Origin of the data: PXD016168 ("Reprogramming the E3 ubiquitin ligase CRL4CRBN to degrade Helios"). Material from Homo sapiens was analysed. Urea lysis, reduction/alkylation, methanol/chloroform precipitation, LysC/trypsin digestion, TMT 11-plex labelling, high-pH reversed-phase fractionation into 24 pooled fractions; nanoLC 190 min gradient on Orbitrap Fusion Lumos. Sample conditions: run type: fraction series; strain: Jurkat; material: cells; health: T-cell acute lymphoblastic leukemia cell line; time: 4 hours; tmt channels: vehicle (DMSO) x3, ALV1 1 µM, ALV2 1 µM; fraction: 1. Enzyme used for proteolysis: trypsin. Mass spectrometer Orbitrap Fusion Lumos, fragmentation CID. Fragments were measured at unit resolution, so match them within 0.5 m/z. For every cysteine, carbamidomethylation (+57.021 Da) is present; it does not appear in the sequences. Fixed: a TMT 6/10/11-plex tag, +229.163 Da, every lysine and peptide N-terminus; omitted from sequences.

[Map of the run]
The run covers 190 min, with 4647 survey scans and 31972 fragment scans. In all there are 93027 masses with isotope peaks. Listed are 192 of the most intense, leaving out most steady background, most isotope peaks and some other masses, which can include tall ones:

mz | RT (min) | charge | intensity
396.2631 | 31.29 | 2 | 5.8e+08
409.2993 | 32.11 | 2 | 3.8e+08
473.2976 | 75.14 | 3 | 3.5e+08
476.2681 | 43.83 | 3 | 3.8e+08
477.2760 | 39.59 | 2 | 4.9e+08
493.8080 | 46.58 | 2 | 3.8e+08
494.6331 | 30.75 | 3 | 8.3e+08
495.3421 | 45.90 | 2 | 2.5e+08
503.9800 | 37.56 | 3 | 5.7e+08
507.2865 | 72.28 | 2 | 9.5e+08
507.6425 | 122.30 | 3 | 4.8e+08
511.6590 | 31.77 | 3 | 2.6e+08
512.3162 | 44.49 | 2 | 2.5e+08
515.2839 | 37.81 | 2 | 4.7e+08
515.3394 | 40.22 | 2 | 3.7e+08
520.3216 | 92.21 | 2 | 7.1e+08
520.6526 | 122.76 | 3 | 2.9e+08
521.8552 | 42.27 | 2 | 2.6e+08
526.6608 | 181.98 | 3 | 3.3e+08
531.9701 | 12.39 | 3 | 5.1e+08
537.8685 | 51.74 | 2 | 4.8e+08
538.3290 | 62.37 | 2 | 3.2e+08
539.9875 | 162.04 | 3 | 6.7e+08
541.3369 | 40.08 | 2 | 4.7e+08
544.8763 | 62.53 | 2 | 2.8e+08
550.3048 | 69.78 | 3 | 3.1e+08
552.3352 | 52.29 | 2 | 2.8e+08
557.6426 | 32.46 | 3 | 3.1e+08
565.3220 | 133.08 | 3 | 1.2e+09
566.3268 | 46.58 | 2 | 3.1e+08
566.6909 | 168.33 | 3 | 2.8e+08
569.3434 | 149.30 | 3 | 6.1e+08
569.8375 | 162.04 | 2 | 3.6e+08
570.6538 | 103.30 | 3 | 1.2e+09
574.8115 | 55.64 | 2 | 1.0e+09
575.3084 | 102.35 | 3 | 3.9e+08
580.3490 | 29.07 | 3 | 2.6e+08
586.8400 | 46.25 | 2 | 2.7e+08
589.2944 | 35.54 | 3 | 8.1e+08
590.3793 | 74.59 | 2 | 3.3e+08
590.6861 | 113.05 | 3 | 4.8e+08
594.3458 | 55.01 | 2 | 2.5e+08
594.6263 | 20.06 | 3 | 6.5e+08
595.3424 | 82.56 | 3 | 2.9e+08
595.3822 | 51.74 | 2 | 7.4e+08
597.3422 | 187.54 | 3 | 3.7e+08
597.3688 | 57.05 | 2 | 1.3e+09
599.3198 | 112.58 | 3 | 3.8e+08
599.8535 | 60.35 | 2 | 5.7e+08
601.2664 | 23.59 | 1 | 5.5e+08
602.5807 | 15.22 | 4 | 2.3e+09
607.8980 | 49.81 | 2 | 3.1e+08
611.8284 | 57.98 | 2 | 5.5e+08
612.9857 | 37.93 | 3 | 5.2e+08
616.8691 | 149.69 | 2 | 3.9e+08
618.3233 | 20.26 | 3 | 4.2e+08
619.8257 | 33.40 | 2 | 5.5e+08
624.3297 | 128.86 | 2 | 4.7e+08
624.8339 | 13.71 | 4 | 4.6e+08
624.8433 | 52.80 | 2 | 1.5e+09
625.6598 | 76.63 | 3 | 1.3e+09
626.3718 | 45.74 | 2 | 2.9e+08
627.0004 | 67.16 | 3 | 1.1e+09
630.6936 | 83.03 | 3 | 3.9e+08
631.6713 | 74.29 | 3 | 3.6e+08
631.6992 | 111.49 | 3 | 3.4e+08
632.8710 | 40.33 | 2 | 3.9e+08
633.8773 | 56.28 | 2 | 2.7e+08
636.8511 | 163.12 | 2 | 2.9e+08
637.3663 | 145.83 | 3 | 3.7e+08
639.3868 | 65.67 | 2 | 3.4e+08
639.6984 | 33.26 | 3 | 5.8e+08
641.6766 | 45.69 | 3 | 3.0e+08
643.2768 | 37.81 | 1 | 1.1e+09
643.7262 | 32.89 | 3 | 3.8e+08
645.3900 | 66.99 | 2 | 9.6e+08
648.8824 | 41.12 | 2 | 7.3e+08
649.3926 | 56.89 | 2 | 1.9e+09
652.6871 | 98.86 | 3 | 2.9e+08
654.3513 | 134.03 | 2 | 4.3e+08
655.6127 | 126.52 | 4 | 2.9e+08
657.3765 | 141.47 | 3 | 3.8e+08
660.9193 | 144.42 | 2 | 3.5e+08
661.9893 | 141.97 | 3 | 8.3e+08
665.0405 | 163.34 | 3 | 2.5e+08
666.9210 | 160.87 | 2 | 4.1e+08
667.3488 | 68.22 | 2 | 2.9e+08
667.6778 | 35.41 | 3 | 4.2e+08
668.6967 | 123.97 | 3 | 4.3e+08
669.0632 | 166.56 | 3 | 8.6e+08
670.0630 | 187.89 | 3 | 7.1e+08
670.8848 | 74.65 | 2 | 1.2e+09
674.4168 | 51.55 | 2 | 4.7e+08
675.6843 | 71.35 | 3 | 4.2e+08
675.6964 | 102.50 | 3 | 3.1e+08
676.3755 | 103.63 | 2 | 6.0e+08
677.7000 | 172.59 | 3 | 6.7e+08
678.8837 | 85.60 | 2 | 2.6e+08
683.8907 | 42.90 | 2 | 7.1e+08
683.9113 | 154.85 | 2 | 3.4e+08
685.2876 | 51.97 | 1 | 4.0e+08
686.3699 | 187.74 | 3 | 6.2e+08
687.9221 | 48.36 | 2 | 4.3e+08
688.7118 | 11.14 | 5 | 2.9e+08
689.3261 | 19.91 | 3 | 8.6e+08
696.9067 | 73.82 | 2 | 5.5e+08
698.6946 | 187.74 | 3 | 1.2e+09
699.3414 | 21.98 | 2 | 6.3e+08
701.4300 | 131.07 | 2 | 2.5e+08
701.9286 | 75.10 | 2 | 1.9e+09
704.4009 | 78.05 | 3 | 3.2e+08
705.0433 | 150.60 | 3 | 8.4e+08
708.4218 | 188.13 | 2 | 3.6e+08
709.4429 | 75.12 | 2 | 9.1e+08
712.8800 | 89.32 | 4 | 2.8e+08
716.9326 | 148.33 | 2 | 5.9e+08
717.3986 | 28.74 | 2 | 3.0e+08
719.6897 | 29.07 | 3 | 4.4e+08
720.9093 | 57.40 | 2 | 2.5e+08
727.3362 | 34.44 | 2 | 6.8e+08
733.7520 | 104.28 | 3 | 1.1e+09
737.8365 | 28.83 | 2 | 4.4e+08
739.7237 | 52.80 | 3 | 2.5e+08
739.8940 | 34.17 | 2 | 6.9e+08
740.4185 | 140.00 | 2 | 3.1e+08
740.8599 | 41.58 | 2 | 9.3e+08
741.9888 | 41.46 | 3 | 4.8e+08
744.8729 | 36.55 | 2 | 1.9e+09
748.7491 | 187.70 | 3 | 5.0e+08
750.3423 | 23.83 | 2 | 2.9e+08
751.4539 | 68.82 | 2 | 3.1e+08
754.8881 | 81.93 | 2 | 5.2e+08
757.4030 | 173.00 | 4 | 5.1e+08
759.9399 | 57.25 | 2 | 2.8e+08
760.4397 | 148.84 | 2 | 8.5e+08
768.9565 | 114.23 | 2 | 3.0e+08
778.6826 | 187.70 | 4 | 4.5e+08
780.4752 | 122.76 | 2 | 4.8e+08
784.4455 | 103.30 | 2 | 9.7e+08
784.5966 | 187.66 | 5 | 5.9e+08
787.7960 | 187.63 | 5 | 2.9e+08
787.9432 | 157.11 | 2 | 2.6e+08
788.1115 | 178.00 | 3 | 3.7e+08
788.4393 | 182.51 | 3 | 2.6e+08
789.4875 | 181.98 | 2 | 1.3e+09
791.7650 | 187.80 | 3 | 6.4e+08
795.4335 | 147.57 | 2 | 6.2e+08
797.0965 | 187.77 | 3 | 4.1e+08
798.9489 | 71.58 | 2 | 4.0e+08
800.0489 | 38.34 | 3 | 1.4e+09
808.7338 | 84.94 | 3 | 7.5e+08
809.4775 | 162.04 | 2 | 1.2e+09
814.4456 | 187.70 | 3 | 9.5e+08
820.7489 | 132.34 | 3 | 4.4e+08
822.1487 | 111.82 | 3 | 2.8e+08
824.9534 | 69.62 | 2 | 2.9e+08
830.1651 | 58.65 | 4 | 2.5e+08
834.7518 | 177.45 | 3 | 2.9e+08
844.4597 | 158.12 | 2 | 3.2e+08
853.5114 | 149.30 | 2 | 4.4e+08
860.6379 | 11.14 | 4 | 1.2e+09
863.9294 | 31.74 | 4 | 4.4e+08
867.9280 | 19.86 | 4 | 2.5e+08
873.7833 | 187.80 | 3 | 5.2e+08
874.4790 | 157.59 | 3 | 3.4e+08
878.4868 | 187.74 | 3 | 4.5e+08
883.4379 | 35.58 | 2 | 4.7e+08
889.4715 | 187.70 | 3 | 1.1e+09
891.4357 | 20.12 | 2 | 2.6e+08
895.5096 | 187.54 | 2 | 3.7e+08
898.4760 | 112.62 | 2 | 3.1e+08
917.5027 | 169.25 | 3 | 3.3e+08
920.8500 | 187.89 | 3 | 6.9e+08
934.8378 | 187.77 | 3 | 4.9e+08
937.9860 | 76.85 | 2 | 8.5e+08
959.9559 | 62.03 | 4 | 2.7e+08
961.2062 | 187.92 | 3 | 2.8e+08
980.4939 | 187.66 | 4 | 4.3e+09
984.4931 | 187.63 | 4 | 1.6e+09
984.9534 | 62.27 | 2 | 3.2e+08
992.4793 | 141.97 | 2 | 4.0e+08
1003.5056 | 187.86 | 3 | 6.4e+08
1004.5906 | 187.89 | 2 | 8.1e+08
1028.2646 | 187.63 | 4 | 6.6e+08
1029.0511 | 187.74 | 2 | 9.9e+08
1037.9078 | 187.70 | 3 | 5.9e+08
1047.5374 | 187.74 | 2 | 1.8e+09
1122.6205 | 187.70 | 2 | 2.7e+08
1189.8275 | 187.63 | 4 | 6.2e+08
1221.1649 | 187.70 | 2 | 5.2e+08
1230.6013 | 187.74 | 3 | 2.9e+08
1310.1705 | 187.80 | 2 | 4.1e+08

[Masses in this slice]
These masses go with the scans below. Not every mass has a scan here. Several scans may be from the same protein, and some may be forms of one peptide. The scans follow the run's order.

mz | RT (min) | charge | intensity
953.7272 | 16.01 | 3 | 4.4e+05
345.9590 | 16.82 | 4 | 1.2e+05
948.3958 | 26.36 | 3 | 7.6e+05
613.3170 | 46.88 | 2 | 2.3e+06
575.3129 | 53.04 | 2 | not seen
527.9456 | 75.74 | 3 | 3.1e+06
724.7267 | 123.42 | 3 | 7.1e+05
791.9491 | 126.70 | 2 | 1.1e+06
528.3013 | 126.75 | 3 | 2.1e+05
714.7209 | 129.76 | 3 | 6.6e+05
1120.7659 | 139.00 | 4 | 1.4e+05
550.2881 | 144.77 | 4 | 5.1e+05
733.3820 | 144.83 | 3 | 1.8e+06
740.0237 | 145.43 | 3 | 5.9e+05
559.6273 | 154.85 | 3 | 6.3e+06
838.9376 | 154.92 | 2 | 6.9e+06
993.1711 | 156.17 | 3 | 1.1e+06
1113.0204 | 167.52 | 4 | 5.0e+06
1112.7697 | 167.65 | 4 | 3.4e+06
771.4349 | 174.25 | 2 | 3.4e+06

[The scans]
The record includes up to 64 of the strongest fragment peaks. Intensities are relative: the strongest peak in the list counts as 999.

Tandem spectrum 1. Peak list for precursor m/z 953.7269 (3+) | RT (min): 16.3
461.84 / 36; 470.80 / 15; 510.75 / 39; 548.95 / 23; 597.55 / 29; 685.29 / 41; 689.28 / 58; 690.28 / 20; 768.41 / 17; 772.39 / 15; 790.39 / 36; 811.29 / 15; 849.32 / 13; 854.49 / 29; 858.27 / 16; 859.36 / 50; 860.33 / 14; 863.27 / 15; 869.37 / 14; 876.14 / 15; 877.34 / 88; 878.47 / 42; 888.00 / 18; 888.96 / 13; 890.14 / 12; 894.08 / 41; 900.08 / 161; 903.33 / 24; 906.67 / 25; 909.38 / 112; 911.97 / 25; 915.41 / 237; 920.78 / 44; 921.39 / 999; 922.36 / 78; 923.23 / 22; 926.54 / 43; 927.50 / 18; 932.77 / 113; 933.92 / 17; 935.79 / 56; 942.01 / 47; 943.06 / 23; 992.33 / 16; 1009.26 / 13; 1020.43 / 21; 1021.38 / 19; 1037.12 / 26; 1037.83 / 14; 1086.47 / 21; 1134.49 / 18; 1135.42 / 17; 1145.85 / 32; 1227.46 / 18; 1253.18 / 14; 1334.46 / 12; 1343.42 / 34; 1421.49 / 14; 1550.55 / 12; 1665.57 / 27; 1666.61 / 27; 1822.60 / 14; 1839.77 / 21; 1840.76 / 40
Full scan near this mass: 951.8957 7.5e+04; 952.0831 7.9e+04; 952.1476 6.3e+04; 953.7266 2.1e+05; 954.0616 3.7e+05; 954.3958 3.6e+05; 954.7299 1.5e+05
Assigned peaks: 685.29 -> y5; 1020.43 -> y8; 510.75 -> y8 2+; 689.28 -> b5; 790.39 -> b6; 877.34 -> b7; 1665.57 -> b14; 1839.77 -> b16; 461.84 -> y8-H3PO4 2+; 548.95 -> y10-H3PO4 2+; 854.49 -> y15-H2O 2+; 1037.12 -> y19-H3PO4 2+; 859.36 -> b7-H2O; 921.39 -> precursor-H3PO4 3+; 690.28 -> b5 iso1; 860.33 -> b7-H2O iso1; 878.47 -> b7 iso1; 1666.61 -> b14 iso1
First choice: VSTGDTSPCGTEEDSSPAS[Phospho]PM[Oxidation]HER
Match confidence: 95%

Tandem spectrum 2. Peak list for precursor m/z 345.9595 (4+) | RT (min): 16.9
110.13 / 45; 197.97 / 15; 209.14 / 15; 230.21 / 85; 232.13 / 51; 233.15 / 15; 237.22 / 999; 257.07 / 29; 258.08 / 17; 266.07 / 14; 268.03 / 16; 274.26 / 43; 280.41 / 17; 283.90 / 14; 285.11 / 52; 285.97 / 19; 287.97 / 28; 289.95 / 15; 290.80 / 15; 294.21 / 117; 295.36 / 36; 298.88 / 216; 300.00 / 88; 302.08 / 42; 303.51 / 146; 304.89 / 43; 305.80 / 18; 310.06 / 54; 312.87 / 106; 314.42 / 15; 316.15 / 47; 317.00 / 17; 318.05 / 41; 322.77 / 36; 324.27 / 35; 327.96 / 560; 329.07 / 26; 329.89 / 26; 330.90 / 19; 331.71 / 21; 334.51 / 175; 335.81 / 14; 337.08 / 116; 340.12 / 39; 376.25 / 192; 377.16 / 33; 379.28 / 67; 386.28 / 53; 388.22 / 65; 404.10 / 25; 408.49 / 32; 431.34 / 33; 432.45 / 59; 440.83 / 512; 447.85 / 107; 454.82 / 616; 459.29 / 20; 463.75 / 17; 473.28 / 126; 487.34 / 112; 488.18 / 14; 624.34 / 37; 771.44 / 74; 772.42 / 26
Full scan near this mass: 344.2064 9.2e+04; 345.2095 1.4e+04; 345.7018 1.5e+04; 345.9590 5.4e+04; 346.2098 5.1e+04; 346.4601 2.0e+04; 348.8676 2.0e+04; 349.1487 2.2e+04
Assigned peaks: 376.25 -> y1; 473.28 -> y2; 237.22 -> y2 2+; 379.28 -> y4 2+; 447.85 -> y5 2+; 298.88 -> y5 3+; 388.22 -> b2; 487.34 -> b3; 624.34 -> b4; 312.87 -> b4 2+; 771.44 -> b5; 386.28 -> b5 2+; 454.82 -> b6 2+; 303.51 -> b6 3+ or b4-H2O 2+; 110.13 -> imm H; 488.18 -> b3 iso1; 772.42 -> b5 iso1
First choice: TGVHFHPK
Match confidence: 99%

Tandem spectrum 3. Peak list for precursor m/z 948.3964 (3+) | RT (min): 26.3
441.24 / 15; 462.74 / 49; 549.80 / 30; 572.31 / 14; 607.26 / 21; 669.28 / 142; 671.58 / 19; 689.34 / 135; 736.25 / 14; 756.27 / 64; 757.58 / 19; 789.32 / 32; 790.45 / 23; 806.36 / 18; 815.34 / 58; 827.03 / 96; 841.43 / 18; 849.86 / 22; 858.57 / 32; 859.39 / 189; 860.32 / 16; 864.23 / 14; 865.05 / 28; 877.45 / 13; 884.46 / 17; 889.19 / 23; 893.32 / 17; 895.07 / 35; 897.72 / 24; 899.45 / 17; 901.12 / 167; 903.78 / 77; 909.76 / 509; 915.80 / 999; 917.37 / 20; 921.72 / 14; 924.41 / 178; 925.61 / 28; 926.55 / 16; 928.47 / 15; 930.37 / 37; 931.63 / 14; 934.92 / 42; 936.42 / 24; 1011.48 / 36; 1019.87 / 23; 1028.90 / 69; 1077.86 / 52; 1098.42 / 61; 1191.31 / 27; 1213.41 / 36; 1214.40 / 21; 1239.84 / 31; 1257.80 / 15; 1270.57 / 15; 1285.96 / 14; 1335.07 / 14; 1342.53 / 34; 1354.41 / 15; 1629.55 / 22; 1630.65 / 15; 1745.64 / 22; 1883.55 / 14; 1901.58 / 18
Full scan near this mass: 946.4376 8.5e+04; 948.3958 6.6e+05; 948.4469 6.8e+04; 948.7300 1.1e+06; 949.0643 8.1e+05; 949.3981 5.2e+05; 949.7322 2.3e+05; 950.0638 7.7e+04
Assigned peaks: 669.28 -> y5; 756.27 -> y6; 924.41 -> y8; 462.74 -> y8 2+; 1011.48 -> y9; 1098.42 -> y10; 549.80 -> y10 2+; 1213.41 -> y11; 607.26 -> y11 2+; 1342.53 -> y12; 1629.55 -> y15; 815.34 -> y15 2+; 1077.86 -> y19 2+; 689.34 -> b5; 1630.65 -> b13; 1745.64 -> b14; 934.92 -> y17-H2O 2+; 1028.90 -> y19-H3PO4 2+; 859.39 -> b7-H3PO4; 915.80 -> precursor-H3PO4 3+; 860.32 -> b7-H3PO4 iso1; 925.61 -> y8 iso1
First choice: VSTGDTS[Phospho]PCGTEEDSSPASPMHER
Match confidence: 55%
Close rivals: VSTGDTSPCGT[Phospho]EEDSSPASPMHER, 30%

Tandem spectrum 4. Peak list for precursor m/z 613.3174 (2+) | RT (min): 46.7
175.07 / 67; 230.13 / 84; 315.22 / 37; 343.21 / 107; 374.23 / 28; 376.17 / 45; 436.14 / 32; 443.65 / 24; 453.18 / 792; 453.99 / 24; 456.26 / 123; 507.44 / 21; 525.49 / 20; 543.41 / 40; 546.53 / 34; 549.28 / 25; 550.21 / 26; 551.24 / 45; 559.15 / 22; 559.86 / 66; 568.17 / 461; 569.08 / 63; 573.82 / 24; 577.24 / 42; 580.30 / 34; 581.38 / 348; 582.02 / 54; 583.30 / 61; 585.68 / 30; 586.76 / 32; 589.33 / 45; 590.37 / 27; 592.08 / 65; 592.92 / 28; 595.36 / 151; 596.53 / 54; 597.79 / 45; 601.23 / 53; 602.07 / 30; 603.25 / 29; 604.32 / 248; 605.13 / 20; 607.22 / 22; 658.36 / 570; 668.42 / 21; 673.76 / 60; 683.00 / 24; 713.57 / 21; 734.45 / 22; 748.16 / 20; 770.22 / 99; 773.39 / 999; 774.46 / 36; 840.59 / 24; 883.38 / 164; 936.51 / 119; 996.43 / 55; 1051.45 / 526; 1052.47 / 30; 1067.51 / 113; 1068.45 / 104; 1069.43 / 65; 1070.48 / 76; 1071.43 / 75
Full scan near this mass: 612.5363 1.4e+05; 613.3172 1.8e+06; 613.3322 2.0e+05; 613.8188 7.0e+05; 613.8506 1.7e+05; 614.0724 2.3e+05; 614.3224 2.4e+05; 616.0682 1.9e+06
Assigned peaks: 175.07 -> y1; 453.18 -> y3; 568.17 -> y4; 770.22 -> y6; 883.38 -> y7; 343.21 -> b1; 456.26 -> b2; 543.41 -> b3; 658.36 -> b4; 773.39 -> b5; 936.51 -> b6; 1051.45 -> b7; 436.14 -> y3-NH3; 550.21 -> y4-H2O; 551.24 -> y4-NH3; 315.22 -> a1; 604.32 -> precursor-H2O 2+; 453.99 -> y3 iso1; 569.08 -> y4 iso1; 774.46 -> b5 iso1; 1052.47 -> b7 iso1
First choice: LLSDDYDR
Match confidence: 99%

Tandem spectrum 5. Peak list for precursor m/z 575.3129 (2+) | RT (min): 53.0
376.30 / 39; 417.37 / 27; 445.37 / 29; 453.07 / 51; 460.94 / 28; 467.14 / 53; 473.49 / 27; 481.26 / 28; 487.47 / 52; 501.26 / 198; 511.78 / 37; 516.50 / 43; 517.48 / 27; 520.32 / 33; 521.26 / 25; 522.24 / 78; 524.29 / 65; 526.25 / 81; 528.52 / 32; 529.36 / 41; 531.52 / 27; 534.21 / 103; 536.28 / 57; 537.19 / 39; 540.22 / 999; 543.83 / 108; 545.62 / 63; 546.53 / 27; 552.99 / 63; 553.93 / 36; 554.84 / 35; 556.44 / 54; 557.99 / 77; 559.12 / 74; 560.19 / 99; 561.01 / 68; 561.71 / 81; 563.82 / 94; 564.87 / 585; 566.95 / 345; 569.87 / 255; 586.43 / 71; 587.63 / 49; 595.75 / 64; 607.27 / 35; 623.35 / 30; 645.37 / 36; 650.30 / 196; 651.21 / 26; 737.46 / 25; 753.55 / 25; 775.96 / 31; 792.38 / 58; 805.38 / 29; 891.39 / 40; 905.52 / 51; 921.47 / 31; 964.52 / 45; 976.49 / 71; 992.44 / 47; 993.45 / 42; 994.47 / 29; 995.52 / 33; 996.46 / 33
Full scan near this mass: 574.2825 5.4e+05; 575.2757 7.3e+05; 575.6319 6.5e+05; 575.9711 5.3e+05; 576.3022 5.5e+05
Assigned peaks: no ion series assigned
First choice: not identified

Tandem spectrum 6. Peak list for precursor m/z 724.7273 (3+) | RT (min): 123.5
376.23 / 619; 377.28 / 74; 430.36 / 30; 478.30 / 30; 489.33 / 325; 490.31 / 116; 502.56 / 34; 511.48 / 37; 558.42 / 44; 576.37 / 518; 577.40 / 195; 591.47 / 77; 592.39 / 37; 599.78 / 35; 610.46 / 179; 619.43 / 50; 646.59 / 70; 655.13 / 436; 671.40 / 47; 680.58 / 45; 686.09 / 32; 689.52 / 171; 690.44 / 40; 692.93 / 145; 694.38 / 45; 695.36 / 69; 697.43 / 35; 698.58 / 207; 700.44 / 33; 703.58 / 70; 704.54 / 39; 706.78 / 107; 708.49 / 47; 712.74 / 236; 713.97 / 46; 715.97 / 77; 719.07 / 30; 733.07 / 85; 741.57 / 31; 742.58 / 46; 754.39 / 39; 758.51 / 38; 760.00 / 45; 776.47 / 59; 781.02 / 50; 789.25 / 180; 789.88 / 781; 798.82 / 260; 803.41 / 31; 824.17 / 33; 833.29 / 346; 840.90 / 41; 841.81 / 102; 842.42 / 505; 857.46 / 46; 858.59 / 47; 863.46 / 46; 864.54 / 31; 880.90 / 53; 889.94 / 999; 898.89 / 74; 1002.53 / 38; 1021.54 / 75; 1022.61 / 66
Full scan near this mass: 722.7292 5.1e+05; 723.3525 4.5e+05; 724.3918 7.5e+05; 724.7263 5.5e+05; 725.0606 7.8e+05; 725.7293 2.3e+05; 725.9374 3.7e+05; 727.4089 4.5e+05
Assigned peaks: 376.23 -> y1; 489.33 -> y2; 576.37 -> y3; 689.52 -> y4; 776.47 -> y5; 863.46 -> y6; 692.93 -> y11 2+; 1021.54 -> b7; 655.13 -> b10 2+; 698.58 -> b11 2+; 798.82 -> b13 2+; 841.81 -> b14 2+; 758.51 -> y5-H2O; 610.46 -> b9-H2O 2+; 733.07 -> b12-H2O 2+; 377.28 -> y1 iso1; 490.31 -> y2 iso1; 577.40 -> y3 iso1; 690.44 -> y4 iso1; 864.54 -> y6 iso1
First choice: INSENSFSEASSLSLK at M+1
Match confidence: 85%
Close rivals: INSEN[Deamidated]SFSEASSLSLK, 10%

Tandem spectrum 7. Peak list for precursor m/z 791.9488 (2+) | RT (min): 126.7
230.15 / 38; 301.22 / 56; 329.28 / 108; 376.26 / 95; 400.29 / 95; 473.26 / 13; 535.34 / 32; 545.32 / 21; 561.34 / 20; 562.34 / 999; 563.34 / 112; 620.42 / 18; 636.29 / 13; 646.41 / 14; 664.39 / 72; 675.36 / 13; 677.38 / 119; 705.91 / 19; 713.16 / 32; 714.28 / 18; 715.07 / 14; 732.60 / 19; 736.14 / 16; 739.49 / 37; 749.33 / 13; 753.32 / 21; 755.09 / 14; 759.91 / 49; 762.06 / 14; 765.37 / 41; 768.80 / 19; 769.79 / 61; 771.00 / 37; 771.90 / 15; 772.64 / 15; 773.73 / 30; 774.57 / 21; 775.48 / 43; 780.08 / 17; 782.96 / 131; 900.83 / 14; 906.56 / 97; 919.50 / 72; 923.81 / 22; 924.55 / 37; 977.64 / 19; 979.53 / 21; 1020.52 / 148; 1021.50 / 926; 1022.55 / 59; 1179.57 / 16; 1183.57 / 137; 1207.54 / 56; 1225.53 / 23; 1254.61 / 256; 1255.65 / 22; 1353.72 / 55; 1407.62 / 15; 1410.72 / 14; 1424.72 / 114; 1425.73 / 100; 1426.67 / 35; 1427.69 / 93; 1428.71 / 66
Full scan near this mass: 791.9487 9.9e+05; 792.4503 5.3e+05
Assigned peaks: 376.26 -> y1; 562.34 -> y2; 677.38 -> y3; 919.50 -> y5; 1020.52 -> y6; 1183.57 -> y7; 1254.61 -> y8; 329.28 -> b1; 400.29 -> b2; 563.34 -> b3; 664.39 -> b4; 906.56 -> b6; 1021.50 -> b7; 1207.54 -> b8; 646.41 -> b4-H2O; 775.48 -> b5-H2O; 301.22 -> a1; 535.34 -> a3; 765.37 -> a5; 782.96 -> precursor-H2O 2+; 1022.55 -> b7 iso1; 1255.65 -> y8 iso1
First choice: VAYTEIDWK
Match confidence: 99%

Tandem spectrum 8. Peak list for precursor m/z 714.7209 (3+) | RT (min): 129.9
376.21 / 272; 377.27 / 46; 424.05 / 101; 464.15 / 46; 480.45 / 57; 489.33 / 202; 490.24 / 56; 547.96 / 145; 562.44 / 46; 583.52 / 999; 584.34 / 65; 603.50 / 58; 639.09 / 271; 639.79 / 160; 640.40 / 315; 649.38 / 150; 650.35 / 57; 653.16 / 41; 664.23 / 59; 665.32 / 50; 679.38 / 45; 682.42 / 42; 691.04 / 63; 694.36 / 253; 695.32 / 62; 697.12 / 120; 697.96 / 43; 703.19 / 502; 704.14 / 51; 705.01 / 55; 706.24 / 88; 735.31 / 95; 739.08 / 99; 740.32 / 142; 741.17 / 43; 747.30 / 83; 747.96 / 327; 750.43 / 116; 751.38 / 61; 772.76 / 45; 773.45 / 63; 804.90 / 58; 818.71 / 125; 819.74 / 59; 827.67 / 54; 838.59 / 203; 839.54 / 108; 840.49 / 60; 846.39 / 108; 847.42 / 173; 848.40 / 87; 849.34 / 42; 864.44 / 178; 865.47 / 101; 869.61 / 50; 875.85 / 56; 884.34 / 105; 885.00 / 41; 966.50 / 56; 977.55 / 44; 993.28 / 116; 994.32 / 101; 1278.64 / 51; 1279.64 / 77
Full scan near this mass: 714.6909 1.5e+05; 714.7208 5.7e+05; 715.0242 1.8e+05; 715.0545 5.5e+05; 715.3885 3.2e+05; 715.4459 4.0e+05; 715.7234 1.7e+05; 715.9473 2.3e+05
Assigned peaks: 376.21 -> y1; 489.33 -> y2; 649.38 -> y3; 750.43 -> y4; 864.44 -> y5; 977.55 -> y6; 966.50 -> b6; 547.96 -> b7 2+; 583.52 -> b8 2+; 1278.64 -> b9; 639.79 -> b9 2+; 697.12 -> b10 2+; 747.30 -> b11 2+; 884.34 -> b13 2+; 846.39 -> y5-H2O; 847.42 -> y5-NH3; 377.27 -> y1 iso1; 490.24 -> y2 iso1; 650.35 -> y3 iso1; 751.38 -> y4 iso1; 848.40 -> y5-NH3 iso1; 865.47 -> y5 iso1
First choice: MSYQVQQAINTCLK
Match confidence: 99%

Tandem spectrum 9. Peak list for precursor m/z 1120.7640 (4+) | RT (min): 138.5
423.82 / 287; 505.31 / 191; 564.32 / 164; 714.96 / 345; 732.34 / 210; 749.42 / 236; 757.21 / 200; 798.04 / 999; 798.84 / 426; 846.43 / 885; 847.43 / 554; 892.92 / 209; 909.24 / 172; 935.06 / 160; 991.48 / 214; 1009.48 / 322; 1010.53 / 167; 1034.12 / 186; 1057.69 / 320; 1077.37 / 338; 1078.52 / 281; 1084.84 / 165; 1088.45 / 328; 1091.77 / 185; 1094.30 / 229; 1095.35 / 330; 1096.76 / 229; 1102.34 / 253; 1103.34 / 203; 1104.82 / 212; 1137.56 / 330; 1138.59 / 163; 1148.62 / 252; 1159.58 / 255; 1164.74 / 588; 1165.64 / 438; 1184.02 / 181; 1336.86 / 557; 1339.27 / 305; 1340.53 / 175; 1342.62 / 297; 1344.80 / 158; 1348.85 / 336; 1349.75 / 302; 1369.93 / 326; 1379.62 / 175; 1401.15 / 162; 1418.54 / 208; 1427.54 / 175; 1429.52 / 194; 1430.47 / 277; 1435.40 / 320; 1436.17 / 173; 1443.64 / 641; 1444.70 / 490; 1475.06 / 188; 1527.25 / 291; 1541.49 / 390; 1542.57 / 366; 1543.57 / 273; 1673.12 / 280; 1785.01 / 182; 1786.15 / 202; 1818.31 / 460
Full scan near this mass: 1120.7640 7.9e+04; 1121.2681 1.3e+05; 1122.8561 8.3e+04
Assigned peaks: 564.32 -> y3; 749.42 -> y5; 846.43 -> y6; 423.82 -> y6 2+; 1009.48 -> y7; 505.31 -> y7 2+; 1137.56 -> y8; 798.04 -> y12 2+; 1184.02 -> y19 2+; 1348.85 -> y22 2+; 1527.25 -> y26 2+; 909.24 -> b6; 714.96 -> b10 2+; 1541.49 -> b11; 892.92 -> b14 2+; 1164.74 -> b19 2+; 1443.64 -> b24 2+; 732.34 -> y5-NH3; 991.48 -> y7-H2O; 847.43 -> y6 iso1; 1010.53 -> y7 iso1; 1138.59 -> y8 iso1; 1542.57 -> b11 iso1
First choice: SSDM[Oxidation]DQQEDM[Oxidation]ISGVENSNVSENDIPFNVQYPGQTSK
Match confidence: 90%

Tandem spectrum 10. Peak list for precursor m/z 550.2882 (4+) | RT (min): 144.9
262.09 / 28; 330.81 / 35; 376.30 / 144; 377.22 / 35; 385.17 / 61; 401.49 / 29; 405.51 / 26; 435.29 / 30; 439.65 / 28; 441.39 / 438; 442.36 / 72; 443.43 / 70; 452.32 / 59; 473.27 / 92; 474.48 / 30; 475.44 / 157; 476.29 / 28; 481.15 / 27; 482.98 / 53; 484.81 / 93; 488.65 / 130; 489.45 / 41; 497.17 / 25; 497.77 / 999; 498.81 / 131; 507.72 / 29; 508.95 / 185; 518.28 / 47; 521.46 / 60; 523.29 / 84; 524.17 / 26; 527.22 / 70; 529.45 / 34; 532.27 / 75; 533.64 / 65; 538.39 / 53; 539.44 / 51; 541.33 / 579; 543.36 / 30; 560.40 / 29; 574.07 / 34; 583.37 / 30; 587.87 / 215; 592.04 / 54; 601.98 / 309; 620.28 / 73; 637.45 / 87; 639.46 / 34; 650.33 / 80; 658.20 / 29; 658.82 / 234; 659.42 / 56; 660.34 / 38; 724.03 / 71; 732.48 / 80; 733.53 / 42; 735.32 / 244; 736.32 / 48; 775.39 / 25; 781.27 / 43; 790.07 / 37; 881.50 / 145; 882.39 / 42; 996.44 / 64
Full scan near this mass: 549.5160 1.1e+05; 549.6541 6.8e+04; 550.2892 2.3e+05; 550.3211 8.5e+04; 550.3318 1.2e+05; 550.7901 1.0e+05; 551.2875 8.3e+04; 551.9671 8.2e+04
Assigned peaks: 376.30 -> y1; 523.29 -> y2; 775.39 -> y4; 508.95 -> y6 2+; 601.98 -> y8 2+; 658.82 -> y9 2+; 732.48 -> y10 2+; 488.65 -> y10 3+; 790.07 -> y11 2+; 473.27 -> b3; 620.28 -> b4; 735.32 -> b5; 996.44 -> b7; 377.22 -> y1 iso1; 524.17 -> y2 iso1; 736.32 -> b5 iso1
First choice: GDAFDFNVSLQDHFK
Match confidence: 99%

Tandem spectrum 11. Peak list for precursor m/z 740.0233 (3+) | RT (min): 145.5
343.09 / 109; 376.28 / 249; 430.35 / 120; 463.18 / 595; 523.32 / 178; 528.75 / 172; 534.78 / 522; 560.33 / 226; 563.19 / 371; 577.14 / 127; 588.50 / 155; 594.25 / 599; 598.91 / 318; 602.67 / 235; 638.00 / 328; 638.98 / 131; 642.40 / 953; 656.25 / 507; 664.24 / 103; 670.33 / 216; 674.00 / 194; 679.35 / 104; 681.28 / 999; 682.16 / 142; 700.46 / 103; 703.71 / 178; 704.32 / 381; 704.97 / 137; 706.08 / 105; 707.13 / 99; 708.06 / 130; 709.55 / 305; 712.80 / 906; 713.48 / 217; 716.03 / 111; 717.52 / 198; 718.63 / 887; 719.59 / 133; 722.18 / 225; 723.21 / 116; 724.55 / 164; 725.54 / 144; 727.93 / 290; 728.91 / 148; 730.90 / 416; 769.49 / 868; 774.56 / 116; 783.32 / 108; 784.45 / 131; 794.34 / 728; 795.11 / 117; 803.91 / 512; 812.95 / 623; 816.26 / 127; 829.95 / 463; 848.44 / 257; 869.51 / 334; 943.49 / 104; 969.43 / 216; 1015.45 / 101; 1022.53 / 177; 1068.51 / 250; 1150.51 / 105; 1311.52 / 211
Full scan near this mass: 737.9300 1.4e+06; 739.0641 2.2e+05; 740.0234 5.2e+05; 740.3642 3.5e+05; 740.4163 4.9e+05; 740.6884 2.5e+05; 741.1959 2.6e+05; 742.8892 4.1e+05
Assigned peaks: 463.18 -> y3; 594.25 -> y4; 681.28 -> y5; 794.34 -> y6; 1150.51 -> y10; 430.35 -> b2; 969.43 -> b6; 1068.51 -> b7; 563.19 -> b8 2+; 598.91 -> b9 2+; 1311.52 -> b10; 656.25 -> b10 2+; 712.80 -> b11 2+; 769.49 -> b12 2+; 812.95 -> b13 2+; 664.24 -> y5-NH3; 674.00 -> y12-H2O 2+; 803.91 -> b13-H2O 2+; 869.51 -> b14-H2O 2+; 1022.53 -> y8 or b16 2+; 682.16 -> y5 iso1
First choice: TVYCTDVGADLLSMCQR
Match confidence: 99%

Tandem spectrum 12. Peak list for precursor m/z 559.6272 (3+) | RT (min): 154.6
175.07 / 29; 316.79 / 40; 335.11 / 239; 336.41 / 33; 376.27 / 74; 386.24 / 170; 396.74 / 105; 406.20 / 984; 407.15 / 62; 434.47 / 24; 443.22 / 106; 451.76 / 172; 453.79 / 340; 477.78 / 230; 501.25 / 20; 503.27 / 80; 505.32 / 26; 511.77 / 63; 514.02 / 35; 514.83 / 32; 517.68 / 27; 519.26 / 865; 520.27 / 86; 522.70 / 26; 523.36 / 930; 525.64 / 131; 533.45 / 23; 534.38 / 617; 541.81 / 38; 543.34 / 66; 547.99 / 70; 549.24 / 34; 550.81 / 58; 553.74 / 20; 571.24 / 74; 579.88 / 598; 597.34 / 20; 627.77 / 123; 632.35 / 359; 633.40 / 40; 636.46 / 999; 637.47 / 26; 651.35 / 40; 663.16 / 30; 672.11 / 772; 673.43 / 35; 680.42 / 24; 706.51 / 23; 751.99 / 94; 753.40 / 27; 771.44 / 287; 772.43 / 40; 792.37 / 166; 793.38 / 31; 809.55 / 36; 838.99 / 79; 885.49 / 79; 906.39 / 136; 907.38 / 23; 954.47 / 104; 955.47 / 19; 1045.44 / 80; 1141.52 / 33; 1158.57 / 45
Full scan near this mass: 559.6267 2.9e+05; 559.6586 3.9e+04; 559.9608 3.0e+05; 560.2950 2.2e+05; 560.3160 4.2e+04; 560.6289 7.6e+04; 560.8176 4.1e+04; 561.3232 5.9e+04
Assigned peaks: 175.07 -> y1; 335.11 -> y2; 406.20 -> y3; 519.26 -> y4; 632.35 -> y5; 316.79 -> y5 2+; 792.37 -> y6; 396.74 -> y6 2+; 906.39 -> y7; 453.79 -> y7 2+; 503.27 -> y8 2+; 543.34 -> b3; 771.44 -> b5; 885.49 -> b6; 443.22 -> b6 2+; 1045.44 -> b7; 523.36 -> b7 2+; 1158.57 -> b8; 579.88 -> b8 2+; 636.46 -> b9 2+; 672.11 -> b10 2+; 751.99 -> b11 2+; 501.25 -> y4-H2O; 753.40 -> b5-H2O; 1141.52 -> b8-NH3; 386.24 -> a2; 627.77 -> b9-H2O 2+ or b9-NH3 2+; 407.15 -> y3 iso1; 520.27 -> y4 iso1; 633.40 -> y5 iso1; 772.43 -> b5 iso1; 793.38 -> y6 iso1; 907.38 -> y7 iso1
First choice: IAEEVNCLLACR
Match confidence: 99%

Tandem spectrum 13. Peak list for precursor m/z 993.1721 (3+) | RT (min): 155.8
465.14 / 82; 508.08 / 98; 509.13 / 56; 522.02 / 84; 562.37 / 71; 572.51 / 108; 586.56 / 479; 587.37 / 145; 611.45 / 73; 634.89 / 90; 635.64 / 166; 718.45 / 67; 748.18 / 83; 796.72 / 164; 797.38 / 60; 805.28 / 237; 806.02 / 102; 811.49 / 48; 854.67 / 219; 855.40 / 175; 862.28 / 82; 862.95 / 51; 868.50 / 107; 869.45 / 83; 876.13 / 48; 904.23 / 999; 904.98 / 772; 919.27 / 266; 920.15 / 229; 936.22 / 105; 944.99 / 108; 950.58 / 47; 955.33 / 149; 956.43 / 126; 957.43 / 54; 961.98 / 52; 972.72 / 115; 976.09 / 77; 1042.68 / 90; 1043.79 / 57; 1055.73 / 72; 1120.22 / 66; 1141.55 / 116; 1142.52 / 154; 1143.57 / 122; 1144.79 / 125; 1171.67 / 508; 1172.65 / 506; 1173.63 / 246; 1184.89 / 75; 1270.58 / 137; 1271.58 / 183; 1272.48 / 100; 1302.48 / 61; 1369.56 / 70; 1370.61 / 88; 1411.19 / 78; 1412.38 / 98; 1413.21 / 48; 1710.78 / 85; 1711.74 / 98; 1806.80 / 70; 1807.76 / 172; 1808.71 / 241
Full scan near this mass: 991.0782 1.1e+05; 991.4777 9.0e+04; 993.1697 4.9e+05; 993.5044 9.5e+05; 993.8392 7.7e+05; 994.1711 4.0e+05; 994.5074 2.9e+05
Assigned peaks: 611.45 -> y5; 811.49 -> y7; 868.50 -> y8; 955.33 -> y9; 1141.55 -> y10; 1270.58 -> y11; 635.64 -> y11 2+; 1369.56 -> y12; 855.40 -> y15 2+; 1806.80 -> y16; 904.23 -> y16 2+; 718.45 -> b2; 465.14 -> b4 2+; 1042.68 -> b5; 522.02 -> b5 2+; 1171.67 -> b6; 586.56 -> b6 2+; 634.89 -> b7 2+; 748.18 -> b9 2+; 805.28 -> b10 2+; 854.67 -> b11 2+; 919.27 -> b12 2+; 1055.73 -> b14 2+; 797.38 -> b3-H2O; 1043.79 -> b5 iso1
First choice: MKPNIEPPENVEWSGAEASMFR
Match confidence: 99%

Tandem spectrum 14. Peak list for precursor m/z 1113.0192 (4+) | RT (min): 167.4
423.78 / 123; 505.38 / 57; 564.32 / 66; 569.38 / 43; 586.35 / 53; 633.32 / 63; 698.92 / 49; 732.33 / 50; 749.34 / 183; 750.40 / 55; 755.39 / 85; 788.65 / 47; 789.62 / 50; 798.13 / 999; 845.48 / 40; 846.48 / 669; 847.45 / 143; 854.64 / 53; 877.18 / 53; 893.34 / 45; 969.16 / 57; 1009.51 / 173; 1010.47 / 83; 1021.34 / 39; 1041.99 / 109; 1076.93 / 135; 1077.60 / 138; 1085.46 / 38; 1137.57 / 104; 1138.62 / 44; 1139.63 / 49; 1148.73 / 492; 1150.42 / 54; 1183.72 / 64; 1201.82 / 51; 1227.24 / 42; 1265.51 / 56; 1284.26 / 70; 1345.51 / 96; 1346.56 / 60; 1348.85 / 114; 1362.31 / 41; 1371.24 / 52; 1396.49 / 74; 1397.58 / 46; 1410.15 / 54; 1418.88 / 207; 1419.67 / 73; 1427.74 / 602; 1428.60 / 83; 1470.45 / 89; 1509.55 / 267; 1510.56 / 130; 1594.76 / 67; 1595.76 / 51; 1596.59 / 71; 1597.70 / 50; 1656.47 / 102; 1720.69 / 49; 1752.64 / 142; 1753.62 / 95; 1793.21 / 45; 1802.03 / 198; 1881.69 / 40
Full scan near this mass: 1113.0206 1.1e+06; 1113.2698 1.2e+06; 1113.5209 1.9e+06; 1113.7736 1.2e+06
Assigned peaks: 564.32 -> y3; 749.34 -> y5; 846.48 -> y6; 423.78 -> y6 2+; 1009.51 -> y7; 505.38 -> y7 2+; 1137.57 -> y8; 569.38 -> y8 2+; 1594.76 -> y12; 798.13 -> y12 2+; 854.64 -> y13 2+; 969.16 -> y15 2+; 1076.93 -> y17 2+; 1183.72 -> y19 2+; 1227.24 -> y20 2+; 1284.26 -> y21 2+; 1348.85 -> y22 2+; 1470.45 -> y25 2+; 893.34 -> b6; 1021.34 -> b7; 1150.42 -> b8; 1265.51 -> b9; 1396.49 -> b10; 1509.55 -> b11; 755.39 -> b11 2+; 1596.59 -> b12; 1752.64 -> b14; 1881.69 -> b15; 1041.99 -> b17 2+; 1148.73 -> b19 2+; 1371.24 -> b23 2+; 1427.74 -> b24 2+; 1656.47 -> b28 2+; 1802.03 -> b30 2+; 732.33 -> y5-NH3; 1139.63 -> b19-H2O 2+; 750.40 -> y5 iso1; 847.45 -> y6 iso1; 1010.47 -> y7 iso1; 1138.62 -> y8 iso1; 1397.58 -> b10 iso1; 1510.56 -> b11 iso1; 1595.76 -> y12 iso1; 1753.62 -> b14 iso1
First choice: SSDMDQQEDMISGVENSNVSENDIPFNVQYPGQTSK at M+1
Match confidence: 90%

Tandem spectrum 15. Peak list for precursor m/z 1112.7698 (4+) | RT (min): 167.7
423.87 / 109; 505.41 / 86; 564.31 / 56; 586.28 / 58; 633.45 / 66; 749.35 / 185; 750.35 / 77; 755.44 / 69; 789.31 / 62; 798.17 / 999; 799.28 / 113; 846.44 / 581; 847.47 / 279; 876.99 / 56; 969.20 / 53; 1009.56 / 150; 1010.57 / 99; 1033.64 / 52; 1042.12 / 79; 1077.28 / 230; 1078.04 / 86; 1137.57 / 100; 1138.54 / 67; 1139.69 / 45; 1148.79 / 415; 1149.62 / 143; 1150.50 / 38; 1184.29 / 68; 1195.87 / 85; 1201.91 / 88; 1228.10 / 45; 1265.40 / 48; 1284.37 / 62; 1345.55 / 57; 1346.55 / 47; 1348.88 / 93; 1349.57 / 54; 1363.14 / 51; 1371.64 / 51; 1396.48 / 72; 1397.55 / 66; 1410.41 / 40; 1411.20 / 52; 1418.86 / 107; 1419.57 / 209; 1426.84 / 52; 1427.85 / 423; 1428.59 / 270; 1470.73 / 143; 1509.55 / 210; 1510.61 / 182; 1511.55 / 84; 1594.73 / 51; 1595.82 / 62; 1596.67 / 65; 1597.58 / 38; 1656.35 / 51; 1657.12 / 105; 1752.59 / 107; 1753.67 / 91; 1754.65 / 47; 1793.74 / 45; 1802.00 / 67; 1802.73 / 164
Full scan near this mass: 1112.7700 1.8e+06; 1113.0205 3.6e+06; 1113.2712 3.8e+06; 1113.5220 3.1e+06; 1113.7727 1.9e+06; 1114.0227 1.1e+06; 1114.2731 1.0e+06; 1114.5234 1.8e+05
Compared with scan 9, this peptide measures about 31.98 Da lighter. Shared peaks include scan 9's y5, y6, y6 2+, y7, y7 2+, y8, y12 2+ and y22 2+. Moved by the same mass, divided by the ion's charge: scan 9's b11 to 1509.55, b19 2+ to 1148.79, b24 2+ to 1427.85.
Assigned peaks: 564.31 -> y3; 749.35 -> y5; 846.44 -> y6; 423.87 -> y6 2+; 1009.56 -> y7; 505.41 -> y7 2+; 1137.57 -> y8; 1594.73 -> y12; 798.17 -> y12 2+; 1033.64 -> y16 2+; 1077.28 -> y17 2+; 1284.37 -> y21 2+; 1348.88 -> y22 2+; 1426.84 -> y24 2+; 1265.40 -> b9; 1396.48 -> b10; 1509.55 -> b11; 1752.59 -> b14; 1148.79 -> b19 2+; 1427.85 -> b24 2+; 1656.35 -> b28 2+; 1802.00 -> b30 2+; 750.35 -> y5 iso1; 847.47 -> y6 iso1; 1010.57 -> y7 iso1; 1138.54 -> y8 iso1; 1397.55 -> b10 iso1; 1510.61 -> b11 iso1; 1595.82 -> y12 iso1; 1753.67 -> b14 iso1
First choice: SSDMDQQEDMISGVENSNVSENDIPFNVQYPGQTSK
Match confidence: 90%

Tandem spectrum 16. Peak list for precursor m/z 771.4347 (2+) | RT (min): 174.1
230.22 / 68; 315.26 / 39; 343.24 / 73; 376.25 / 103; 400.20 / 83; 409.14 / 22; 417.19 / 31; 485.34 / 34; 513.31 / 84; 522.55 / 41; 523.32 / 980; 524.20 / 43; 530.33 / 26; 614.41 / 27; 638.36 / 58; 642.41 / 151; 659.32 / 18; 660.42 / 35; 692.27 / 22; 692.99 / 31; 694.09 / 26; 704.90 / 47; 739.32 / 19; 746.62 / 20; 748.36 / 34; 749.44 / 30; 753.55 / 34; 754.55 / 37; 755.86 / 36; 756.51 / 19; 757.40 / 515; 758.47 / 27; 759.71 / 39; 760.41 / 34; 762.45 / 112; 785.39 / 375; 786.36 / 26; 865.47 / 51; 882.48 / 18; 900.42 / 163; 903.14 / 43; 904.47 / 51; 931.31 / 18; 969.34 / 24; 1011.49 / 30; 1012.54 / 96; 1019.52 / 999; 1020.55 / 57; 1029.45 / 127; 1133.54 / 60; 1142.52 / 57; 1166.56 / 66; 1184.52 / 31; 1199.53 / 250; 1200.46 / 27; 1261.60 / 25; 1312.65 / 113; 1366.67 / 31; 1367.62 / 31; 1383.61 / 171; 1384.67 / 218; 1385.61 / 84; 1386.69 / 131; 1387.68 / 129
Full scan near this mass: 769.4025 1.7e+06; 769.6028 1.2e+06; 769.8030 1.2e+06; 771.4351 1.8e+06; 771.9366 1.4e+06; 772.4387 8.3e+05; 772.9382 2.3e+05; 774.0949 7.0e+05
Assigned peaks: 376.25 -> y1; 523.32 -> y2; 638.36 -> y3; 785.39 -> y4; 900.42 -> y5; 1029.45 -> y6; 1142.52 -> y7; 1199.53 -> y8; 343.24 -> b1; 400.20 -> b2; 513.31 -> b3; 642.41 -> b4; 757.40 -> b5; 904.47 -> b6; 1019.52 -> b7; 1166.56 -> b8; 882.48 -> y5-H2O; 1011.49 -> y6-H2O; 1012.54 -> y6-NH3; 739.32 -> b5-H2O; 315.26 -> a1; 485.34 -> a3; 614.41 -> a4; 762.45 -> precursor-H2O 2+; 524.20 -> y2 iso1; 758.47 -> b5 iso1; 786.36 -> y4 iso1; 1020.55 -> b7 iso1; 1200.46 -> y8 iso1
First choice: LGLEDFDFK
Match confidence: 99%

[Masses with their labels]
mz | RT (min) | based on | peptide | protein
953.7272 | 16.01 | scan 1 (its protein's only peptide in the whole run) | VSTGDTSPCGTEEDSSPAS[Phospho]PM[Oxidation]HER | KIAA0930 (rests on one peptide)
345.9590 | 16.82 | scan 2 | TGVHFHPK | NIPBL
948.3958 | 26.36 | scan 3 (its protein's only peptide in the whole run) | VSTGDTS[Phospho]PCGTEEDSSPASPMHER (uncertain) | KIAA0930, if the peptide is right (rests on one peptide)
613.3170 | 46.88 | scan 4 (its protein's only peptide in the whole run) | LLSDDYDR | DDX60L (rests on one peptide)
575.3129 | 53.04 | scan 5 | unknown | -
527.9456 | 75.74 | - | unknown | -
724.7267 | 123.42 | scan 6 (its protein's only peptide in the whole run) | INSENSFSEASSLSLK at M+1 | SLF2 (rests on one peptide)
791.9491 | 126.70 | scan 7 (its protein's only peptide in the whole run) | VAYTEIDWK | ALG3 (rests on one peptide)
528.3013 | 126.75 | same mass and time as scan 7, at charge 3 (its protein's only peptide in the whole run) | VAYTEIDWK | ALG3 (rests on one peptide)
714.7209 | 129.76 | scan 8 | MSYQVQQAINTCLK | NIPBL
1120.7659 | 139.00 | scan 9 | SSDM[Oxidation]DQQEDM[Oxidation]ISGVENSNVSENDIPFNVQYPGQTSK | NIPBL
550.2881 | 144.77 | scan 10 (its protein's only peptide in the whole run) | GDAFDFNVSLQDHFK | NECAP1 (rests on one peptide)
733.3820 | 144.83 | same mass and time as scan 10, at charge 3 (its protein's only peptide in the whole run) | GDAFDFNVSLQDHFK | NECAP1 (rests on one peptide)
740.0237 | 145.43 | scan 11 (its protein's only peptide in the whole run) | TVYCTDVGADLLSMCQR | METTL22 (rests on one peptide)
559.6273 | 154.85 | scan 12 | IAEEVNCLLACR | NIPBL
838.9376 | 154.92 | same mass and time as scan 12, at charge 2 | IAEEVNCLLACR | NIPBL
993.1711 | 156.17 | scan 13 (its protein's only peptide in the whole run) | MKPNIEPPENVEWSGAEASMFR | EZH2 (rests on one peptide)
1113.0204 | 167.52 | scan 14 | SSDMDQQEDMISGVENSNVSENDIPFNVQYPGQTSK at M+1 | NIPBL
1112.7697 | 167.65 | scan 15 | SSDMDQQEDMISGVENSNVSENDIPFNVQYPGQTSK | NIPBL
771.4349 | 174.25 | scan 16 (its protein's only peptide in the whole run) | LGLEDFDFK | PAN2 (rests on one peptide)

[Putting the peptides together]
- Scans 2, 8, 9, 12, 14 and 15: 4 peptides of Nipped-B-like protein (NIPBL, Q6KC79). These scans cover residues 46-57, 367-402, 2363-2376 and 2584-2591 of its 2804 residues.